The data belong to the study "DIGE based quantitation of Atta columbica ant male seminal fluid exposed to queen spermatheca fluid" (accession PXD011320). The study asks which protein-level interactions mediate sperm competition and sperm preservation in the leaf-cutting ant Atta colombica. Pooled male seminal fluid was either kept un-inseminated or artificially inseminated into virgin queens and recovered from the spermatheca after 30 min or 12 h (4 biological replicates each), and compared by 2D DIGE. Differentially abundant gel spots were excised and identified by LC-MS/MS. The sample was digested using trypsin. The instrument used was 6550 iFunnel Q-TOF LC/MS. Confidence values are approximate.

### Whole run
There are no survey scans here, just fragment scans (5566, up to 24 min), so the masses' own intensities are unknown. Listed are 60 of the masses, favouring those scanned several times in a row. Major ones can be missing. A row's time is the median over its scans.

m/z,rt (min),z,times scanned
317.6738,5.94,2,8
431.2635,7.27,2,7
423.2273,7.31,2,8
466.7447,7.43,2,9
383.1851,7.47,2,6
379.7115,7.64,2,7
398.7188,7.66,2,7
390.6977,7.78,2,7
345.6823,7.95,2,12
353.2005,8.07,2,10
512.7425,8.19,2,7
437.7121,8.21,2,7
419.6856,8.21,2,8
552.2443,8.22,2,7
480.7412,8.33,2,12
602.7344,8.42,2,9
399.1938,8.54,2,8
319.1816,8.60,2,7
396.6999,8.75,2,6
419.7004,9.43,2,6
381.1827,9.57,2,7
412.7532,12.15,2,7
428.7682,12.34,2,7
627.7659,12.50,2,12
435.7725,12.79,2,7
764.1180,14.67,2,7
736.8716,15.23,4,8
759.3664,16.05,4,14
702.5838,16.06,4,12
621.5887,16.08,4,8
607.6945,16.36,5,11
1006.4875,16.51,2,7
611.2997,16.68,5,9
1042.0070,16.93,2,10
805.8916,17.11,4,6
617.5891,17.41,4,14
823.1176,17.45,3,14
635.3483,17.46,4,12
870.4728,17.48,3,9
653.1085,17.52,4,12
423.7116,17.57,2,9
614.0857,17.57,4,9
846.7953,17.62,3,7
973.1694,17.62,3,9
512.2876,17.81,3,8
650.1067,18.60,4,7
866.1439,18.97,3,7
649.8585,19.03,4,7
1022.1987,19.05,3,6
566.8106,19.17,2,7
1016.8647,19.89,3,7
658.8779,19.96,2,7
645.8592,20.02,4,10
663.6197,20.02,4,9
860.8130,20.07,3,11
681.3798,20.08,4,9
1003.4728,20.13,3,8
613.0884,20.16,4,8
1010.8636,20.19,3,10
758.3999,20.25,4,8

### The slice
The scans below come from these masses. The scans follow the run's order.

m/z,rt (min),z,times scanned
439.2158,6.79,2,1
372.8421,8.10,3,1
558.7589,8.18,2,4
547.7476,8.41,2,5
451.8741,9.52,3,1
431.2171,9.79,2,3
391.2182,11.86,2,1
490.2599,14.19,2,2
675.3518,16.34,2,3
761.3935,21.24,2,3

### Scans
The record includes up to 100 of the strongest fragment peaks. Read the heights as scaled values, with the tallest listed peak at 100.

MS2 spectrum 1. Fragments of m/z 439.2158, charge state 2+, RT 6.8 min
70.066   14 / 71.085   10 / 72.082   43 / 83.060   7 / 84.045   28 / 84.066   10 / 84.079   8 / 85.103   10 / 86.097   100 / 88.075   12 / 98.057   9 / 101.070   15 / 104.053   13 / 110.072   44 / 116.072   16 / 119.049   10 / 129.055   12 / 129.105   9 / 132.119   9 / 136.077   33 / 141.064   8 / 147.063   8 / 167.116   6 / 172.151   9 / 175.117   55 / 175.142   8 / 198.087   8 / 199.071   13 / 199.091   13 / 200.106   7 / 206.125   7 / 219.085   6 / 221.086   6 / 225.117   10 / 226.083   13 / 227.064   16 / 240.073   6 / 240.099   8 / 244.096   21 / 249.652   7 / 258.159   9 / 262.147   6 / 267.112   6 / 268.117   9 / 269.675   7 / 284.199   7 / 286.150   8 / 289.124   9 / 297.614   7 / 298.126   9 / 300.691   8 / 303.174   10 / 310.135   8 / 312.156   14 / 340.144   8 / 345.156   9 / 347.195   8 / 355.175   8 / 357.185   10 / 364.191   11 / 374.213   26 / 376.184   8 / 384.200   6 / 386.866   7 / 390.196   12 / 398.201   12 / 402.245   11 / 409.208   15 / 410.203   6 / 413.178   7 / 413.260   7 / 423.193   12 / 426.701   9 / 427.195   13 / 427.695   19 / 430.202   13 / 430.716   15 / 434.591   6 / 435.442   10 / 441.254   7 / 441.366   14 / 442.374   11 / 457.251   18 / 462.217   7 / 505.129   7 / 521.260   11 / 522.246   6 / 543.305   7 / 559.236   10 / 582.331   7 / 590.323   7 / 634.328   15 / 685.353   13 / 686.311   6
ID: QDLM[+15.9949]AQR, probability 0.90
Peaks accounted for: 84.045: immonium Q-NH3 | 86.097: immonium L/I | 101.070: a1 | 104.053: immonium M | 175.117: y1 | 226.083: b2-H2O | 227.064: b2-NH3 | 244.096: b2 | 286.150: y2-NH3 | 303.174: y2 | 340.144: b3-NH3 | 357.185: y3-NH3 | 374.213: y3 | 430.202: prec-H2O^2 | 457.251: y4-CH4SO | 521.260: y4 | 634.328: y5

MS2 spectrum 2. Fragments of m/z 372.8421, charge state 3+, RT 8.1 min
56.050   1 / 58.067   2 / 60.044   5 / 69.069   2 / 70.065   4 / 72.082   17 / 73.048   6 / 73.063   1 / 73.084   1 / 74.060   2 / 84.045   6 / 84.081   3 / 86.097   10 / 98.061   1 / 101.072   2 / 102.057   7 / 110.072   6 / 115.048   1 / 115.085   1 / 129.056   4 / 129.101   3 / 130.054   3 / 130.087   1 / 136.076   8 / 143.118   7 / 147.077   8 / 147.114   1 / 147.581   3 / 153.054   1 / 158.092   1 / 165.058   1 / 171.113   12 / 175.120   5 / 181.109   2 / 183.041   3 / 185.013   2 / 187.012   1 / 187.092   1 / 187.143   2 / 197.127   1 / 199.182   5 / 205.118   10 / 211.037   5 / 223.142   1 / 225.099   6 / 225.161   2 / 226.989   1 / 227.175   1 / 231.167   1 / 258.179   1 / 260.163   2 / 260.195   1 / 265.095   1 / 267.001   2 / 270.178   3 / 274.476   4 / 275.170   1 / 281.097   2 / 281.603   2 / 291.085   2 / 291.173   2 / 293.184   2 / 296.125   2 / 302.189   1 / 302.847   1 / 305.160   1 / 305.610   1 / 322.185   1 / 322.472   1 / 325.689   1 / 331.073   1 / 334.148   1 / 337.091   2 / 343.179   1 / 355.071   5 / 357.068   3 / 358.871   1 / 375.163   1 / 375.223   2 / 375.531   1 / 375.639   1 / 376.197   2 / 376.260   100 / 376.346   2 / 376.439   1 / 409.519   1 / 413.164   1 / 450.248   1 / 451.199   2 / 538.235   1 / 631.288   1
ID: HSPESEQFR, probability 0.65
Peaks accounted for: 60.044: immonium S | 70.065: immonium P | 84.045: immonium E-H2O | 101.072: immonium Q | 102.057: immonium E | 110.072: immonium H | 158.092: y1-NH3 | 175.120: y1 | 225.099: b2 | 305.160: y2-NH3 | 322.185: y2 | 450.248: y3 | 451.199: b4 | 538.235: b5

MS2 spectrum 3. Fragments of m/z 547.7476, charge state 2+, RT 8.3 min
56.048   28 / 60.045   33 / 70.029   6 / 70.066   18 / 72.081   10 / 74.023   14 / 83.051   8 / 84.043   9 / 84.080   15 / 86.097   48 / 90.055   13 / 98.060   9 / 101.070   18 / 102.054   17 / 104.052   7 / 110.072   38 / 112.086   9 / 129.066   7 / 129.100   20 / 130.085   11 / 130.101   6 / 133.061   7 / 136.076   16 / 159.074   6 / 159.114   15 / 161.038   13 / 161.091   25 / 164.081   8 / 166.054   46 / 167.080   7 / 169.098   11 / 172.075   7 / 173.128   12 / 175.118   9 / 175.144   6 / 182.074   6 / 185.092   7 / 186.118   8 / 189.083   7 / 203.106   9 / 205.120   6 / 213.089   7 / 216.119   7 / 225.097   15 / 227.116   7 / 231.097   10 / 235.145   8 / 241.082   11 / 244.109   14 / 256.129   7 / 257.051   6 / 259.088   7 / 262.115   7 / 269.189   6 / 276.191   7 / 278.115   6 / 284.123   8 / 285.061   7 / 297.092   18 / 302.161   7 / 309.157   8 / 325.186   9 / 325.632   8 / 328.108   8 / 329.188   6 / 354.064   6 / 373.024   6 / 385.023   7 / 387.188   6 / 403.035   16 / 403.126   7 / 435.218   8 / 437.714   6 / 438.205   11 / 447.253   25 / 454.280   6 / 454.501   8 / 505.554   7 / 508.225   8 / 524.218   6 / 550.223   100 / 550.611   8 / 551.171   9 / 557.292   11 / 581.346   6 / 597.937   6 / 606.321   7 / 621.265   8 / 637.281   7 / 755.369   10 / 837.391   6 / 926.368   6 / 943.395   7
ID: EESKPVQMM[+15.9949], probability 0.50
Peaks accounted for: 60.045: immonium S | 70.066: immonium P | 72.081: immonium V | 84.043: immonium E-H2O | 84.080: immonium K-NH3 | 101.070: immonium Q | 102.054: a1 | 104.052: immonium M | 166.054: y1 | 231.097: a2 | 241.082: b2-H2O | 259.088: b2 | 297.092: y2 | 328.108: b3-H2O | 524.218: y4 | 621.265: y5

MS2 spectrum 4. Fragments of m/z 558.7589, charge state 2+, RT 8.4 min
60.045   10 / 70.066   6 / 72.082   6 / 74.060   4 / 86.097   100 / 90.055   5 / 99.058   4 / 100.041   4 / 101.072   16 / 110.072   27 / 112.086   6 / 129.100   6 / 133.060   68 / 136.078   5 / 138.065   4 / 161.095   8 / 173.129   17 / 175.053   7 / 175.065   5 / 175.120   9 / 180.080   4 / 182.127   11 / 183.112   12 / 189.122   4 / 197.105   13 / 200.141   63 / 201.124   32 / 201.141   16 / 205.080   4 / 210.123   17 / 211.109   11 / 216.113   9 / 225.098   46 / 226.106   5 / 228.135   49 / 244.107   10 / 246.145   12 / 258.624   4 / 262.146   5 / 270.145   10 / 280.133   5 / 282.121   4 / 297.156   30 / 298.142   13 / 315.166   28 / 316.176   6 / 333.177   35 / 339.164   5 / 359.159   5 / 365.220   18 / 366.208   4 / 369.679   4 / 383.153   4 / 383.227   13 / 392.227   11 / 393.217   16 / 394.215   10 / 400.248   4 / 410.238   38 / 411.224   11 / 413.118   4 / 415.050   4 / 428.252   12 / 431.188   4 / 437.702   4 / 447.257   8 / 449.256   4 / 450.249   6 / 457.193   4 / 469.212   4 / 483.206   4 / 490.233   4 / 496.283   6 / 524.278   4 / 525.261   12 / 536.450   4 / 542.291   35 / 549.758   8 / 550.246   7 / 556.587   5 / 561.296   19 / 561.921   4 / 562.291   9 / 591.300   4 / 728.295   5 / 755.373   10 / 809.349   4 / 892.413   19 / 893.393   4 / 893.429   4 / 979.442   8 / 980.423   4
ID: no peptide assigned

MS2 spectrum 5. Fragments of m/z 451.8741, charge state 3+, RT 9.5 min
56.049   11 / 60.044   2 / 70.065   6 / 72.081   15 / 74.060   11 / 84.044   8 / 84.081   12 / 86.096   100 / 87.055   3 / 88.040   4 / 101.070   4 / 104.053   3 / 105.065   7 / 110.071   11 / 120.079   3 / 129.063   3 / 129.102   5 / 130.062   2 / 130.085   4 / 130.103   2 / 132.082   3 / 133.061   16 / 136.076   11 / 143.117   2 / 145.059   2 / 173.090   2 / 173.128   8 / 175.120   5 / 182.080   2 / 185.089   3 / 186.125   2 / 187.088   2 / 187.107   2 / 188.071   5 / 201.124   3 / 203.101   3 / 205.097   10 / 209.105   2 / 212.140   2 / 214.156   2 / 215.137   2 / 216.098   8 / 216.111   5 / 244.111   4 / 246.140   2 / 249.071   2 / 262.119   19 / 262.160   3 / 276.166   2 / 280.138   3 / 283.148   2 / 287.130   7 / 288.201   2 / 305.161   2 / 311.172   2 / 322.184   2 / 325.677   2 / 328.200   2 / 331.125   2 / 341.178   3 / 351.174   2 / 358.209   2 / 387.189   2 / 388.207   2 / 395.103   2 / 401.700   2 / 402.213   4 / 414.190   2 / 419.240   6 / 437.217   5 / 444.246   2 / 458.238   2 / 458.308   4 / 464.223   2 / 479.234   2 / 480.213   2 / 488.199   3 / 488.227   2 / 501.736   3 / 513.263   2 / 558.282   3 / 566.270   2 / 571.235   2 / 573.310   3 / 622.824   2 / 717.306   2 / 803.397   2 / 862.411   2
ID: KDEDTQAM[+15.9949]PFR, probability 0.85
Peaks accounted for: 70.065: immonium P | 74.060: immonium T | 84.044: immonium E-H2O | 84.081: immonium K-NH3 | 88.040: immonium D | 101.070: immonium Q | 104.053: immonium M | 120.079: immonium F | 175.120: y1 | 187.088: b3^2 | 305.161: y2-NH3 | 322.184: y2 | 402.213: y3-NH3 | 419.240: y3 | 488.199: b4 | 566.270: y4 | 571.235: b5-H2O | 573.310: y5-CH4SO | 717.306: b6

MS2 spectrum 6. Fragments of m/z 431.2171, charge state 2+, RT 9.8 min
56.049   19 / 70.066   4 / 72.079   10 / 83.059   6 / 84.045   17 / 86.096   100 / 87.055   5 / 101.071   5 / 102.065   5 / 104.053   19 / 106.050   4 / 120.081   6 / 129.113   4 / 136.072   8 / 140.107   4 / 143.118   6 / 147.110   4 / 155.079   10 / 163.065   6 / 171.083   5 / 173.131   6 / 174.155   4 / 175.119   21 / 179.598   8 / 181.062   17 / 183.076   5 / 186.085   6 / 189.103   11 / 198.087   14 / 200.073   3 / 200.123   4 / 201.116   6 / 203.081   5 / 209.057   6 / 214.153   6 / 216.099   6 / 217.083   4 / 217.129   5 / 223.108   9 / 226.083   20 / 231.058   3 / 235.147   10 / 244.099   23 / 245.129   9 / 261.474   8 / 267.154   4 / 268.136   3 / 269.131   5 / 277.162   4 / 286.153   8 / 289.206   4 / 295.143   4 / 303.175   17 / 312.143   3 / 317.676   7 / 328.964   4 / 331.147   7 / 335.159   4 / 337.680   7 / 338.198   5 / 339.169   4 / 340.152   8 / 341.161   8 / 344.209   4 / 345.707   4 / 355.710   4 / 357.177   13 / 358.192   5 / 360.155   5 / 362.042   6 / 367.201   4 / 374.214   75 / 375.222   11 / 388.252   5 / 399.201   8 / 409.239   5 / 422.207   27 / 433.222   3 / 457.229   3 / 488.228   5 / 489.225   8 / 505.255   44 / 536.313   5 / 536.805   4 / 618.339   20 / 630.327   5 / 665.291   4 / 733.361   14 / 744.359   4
Compared with scan 1, this peptide measures about 16.00 Da lighter. Recurring here: scan 1's y1, y2 and y3. Moved by the same mass: that scan's y4 to 505.255, y5 to 618.339.
ID: QDLMAQR, probability 0.99
Peaks accounted for: 84.045: immonium Q-NH3 | 86.096: immonium L/I | 101.071: a1 | 104.053: immonium M | 129.113: immonium R | 175.119: y1 | 216.099: a2 | 226.083: b2-H2O | 245.129: internal-LM | 286.153: y2-NH3 | 303.175: y2 | 339.169: b3-H2O | 340.152: b3-NH3 | 357.177: b3 | 360.155: internal-DLM | 374.214: y3 | 422.207: prec-H2O^2 | 488.228: y4-NH3 | 505.255: y4 | 618.339: y5 | 733.361: y6

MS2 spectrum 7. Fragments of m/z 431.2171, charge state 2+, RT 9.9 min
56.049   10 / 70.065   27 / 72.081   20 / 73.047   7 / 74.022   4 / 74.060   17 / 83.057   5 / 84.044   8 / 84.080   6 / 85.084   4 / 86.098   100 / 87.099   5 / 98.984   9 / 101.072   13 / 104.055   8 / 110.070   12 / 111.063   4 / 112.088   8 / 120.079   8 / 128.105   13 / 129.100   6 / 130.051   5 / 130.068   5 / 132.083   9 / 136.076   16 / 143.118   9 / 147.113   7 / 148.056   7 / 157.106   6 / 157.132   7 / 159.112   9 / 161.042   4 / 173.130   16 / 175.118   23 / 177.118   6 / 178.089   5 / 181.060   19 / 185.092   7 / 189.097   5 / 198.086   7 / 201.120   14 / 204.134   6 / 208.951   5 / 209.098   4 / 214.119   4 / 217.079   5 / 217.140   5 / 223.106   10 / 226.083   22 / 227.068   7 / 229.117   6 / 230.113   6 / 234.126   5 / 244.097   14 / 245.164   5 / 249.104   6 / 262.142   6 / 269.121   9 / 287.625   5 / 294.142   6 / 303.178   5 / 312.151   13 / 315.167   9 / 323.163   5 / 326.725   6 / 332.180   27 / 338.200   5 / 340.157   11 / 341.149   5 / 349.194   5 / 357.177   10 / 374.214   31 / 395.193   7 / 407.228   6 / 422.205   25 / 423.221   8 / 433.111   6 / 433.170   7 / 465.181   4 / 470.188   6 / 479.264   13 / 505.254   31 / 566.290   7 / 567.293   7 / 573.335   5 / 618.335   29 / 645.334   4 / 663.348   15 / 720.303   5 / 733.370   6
Same precursor as scan 6 and at about the same time. Recurring here: scan 6's b3, y1, y2, y3, y4, y5 and y6.
ID: QDLMAQR, probability 0.99
Peaks accounted for: 84.044: immonium Q-NH3 | 86.098: immonium L/I | 101.072: a1 | 104.055: immonium M | 112.088: immonium R-NH3 | 157.106: y1-H2O | 175.118: y1 | 226.083: b2-H2O | 227.068: b2-NH3 | 244.097: b2 | 303.178: y2 | 340.157: b3-NH3 | 357.177: b3 | 374.214: y3 | 422.205: prec-H2O^2 | 505.254: y4 | 618.335: y5 | 733.370: y6

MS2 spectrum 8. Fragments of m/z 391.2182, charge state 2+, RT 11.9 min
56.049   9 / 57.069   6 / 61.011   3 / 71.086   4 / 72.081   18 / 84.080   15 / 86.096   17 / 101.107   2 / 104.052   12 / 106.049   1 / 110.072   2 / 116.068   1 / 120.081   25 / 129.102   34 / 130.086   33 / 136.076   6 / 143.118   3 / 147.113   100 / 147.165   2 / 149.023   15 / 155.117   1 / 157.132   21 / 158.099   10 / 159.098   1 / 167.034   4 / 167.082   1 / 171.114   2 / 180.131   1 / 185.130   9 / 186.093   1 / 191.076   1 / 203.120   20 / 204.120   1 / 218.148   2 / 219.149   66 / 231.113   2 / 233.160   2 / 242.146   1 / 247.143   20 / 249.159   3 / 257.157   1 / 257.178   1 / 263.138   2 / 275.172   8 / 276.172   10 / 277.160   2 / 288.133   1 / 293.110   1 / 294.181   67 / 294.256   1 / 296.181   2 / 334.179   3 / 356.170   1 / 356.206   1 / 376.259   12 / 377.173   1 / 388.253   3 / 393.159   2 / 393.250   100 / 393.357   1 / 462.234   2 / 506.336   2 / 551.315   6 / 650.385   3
ID: MVYLGAK, probability 0.99
Peaks accounted for: 72.081: immonium V | 84.080: immonium K-NH3 | 86.096: immonium L/I | 101.107: immonium K | 104.052: immonium M | 129.102: y1-H2O | 130.086: y1-NH3 | 136.076: immonium Y | 147.113: y1 | 203.120: a2 | 218.148: y2 | 231.113: b2 | 257.157: y3-H2O | 275.172: y3 | 388.253: y4 | 551.315: y5 | 650.385: y6

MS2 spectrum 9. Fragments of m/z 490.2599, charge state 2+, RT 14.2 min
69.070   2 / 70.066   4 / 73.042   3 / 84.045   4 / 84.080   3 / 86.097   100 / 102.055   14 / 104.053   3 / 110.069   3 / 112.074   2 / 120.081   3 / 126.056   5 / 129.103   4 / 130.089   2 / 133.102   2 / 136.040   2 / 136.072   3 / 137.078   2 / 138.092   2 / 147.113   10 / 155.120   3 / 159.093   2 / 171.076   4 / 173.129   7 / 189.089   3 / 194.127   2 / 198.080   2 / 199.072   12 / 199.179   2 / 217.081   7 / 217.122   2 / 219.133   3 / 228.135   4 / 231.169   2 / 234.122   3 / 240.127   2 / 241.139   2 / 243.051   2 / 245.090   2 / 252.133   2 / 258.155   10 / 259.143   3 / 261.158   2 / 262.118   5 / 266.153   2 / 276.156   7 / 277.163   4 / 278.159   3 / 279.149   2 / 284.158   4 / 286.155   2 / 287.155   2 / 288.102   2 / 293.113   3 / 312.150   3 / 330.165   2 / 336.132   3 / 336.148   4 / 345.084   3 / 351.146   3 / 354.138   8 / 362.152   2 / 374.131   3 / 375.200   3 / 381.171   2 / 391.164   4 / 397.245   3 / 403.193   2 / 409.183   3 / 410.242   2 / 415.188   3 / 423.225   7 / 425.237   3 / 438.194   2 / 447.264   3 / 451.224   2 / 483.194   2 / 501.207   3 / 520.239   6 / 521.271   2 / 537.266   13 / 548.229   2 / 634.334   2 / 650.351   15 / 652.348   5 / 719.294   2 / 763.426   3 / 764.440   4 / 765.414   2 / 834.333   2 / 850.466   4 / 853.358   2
ID: ESIINFEK, probability 0.99
Peaks accounted for: 84.045: immonium E-H2O | 84.080: immonium K-NH3 | 86.097: immonium L/I | 102.055: a1 | 120.081: immonium F | 129.103: y1-H2O | 130.089: y1-NH3 | 147.113: y1 | 189.089: a2 | 199.072: b2-H2O | 217.081: b2 | 228.135: internal-IN | 234.122: internal-NF-CO | 262.118: internal-NF | 276.156: y2 | 330.165: b3 | 375.200: internal-INF | 391.164: internal-NFE | 423.225: y3 | 425.237: b4-H2O | 520.239: y4-NH3 | 537.266: y4 | 650.351: y5 | 763.426: y6 | 850.466: y7

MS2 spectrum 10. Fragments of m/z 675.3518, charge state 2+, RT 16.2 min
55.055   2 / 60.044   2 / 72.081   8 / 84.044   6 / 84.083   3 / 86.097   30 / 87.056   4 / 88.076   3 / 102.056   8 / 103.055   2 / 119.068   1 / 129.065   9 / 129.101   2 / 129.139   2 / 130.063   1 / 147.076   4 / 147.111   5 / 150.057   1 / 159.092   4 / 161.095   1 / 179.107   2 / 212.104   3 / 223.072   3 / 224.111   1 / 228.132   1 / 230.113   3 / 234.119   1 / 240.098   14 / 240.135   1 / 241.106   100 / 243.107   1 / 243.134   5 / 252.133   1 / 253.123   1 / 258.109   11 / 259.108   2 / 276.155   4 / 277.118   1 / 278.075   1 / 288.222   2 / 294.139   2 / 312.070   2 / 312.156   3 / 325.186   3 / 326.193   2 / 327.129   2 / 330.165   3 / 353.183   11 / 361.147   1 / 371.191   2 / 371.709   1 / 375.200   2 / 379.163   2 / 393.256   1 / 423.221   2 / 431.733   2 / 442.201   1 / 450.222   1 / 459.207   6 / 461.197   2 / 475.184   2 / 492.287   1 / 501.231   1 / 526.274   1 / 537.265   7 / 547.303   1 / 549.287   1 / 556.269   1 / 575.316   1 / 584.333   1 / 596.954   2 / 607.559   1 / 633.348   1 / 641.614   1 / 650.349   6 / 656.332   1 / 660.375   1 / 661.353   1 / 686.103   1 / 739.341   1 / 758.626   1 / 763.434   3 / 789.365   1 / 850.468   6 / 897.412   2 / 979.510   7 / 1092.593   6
Relative to scan 9, this peptide measures about 370.18 Da heavier. Recurring here: that scan's y1, y2, y3, y4, y5, y6 and y7.
ID: EQLESIINFEK, probability 0.99
Peaks accounted for: 60.044: immonium S | 84.044: immonium E-H2O | 86.097: immonium L/I | 87.056: immonium N | 102.056: a1 | 129.101: y1-H2O | 147.111: y1 | 230.113: a2 | 240.098: b2-H2O | 258.109: b2 | 276.155: y2 | 312.156: internal-LES-H2O | 330.165: internal-LES | 353.183: b3-H2O | 371.191: b3 | 375.200: internal-INF | 423.221: y3 | 537.265: y4 | 650.349: y5 | 763.434: y6 | 850.468: y7 | 979.510: y8 | 1092.593: y9

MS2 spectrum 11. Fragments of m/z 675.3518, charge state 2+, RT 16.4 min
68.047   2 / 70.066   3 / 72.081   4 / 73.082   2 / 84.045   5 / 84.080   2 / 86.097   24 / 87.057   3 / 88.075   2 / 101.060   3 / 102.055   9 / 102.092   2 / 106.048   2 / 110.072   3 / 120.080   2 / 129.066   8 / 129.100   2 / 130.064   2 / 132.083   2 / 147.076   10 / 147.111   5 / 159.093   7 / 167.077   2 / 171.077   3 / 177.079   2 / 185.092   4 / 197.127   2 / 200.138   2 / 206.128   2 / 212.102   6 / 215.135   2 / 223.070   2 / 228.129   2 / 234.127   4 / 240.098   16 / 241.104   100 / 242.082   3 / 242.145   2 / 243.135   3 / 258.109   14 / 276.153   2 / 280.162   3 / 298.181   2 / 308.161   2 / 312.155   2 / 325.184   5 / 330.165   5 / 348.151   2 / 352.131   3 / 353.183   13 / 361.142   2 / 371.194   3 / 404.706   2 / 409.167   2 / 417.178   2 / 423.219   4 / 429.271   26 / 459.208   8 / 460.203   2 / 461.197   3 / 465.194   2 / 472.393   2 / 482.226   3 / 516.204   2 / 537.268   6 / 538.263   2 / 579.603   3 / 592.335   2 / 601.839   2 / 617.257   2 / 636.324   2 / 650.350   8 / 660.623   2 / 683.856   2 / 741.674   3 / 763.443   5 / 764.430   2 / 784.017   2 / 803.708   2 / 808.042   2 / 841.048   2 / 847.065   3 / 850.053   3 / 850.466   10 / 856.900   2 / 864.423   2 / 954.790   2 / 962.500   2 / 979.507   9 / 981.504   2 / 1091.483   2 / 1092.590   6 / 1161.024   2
The same precursor as scan 10 and at about the same time. Recurring here: scan 10's y2, y3, y4, y5, y6, y7, y8 and y9.
ID: EQLESIINFEK, probability 0.99
Peaks accounted for: 84.045: immonium E-H2O | 84.080: immonium K-NH3 | 86.097: immonium L/I | 102.055: a1 | 120.080: immonium F | 129.100: y1-H2O | 147.111: y1 | 240.098: b2-H2O | 258.109: b2 | 276.153: y2 | 312.155: internal-LES-H2O | 330.165: internal-LES | 353.183: b3-H2O | 371.194: b3 | 423.219: y3 | 482.226: b4-H2O | 537.268: y4 | 650.350: y5 | 763.443: y6 | 850.466: y7 | 962.500: y8-NH3 | 979.507: y8 | 1092.590: y9

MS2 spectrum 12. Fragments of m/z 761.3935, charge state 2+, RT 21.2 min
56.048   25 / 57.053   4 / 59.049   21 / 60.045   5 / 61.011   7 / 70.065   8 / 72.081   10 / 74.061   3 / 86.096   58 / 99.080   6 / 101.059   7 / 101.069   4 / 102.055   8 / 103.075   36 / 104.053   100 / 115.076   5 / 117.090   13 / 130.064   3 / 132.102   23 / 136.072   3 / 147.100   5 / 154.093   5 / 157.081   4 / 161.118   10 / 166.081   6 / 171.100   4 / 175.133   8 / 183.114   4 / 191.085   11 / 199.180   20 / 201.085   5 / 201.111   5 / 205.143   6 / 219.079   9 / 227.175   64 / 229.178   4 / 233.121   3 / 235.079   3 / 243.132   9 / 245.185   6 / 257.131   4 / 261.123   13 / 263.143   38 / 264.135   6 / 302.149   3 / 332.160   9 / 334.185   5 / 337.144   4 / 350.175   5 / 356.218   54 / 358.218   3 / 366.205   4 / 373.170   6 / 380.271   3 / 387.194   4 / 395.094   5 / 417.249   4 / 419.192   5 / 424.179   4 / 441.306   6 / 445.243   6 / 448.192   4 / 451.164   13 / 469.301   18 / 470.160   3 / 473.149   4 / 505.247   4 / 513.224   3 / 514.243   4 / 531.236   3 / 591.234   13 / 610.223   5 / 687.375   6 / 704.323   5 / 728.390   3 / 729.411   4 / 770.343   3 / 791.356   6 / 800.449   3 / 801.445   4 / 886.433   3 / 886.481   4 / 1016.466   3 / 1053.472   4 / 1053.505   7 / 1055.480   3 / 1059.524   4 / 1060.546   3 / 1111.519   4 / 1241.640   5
ID: ILELPYASGDLSML, probability 0.99
Peaks accounted for: 60.045: immonium S | 70.065: immonium P | 86.096: immonium L/I | 102.055: immonium E | 104.053: immonium M | 132.102: y1 | 191.085: internal-SM-CO | 199.180: a2 | 219.079: internal-SM | 227.175: b2 | 243.132: internal-LE | 261.123: internal-PY | 263.143: y2 | 332.160: y3-H2O | 350.175: y3 | 356.218: b3 | 373.170: internal-SGDL | 419.192: internal-PYAS | 441.306: a4 | 445.243: y4-H2O | 469.301: b4 | 704.323: y7-H2O | 729.411: b6 | 800.449: b7 | 1053.505: y10 | 1059.524: b10 | 1241.640: b12-H2O

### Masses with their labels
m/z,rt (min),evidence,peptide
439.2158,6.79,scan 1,QDLM[+15.9949]AQR
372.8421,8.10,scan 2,HSPESEQFR (uncertain)
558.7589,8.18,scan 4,unlabelled
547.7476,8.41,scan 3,EESKPVQMM[+15.9949] (uncertain)
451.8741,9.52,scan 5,KDEDTQAM[+15.9949]PFR
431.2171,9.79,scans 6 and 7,QDLMAQR
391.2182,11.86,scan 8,MVYLGAK
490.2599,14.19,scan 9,ESIINFEK
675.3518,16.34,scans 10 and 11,EQLESIINFEK
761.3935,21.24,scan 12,ILELPYASGDLSML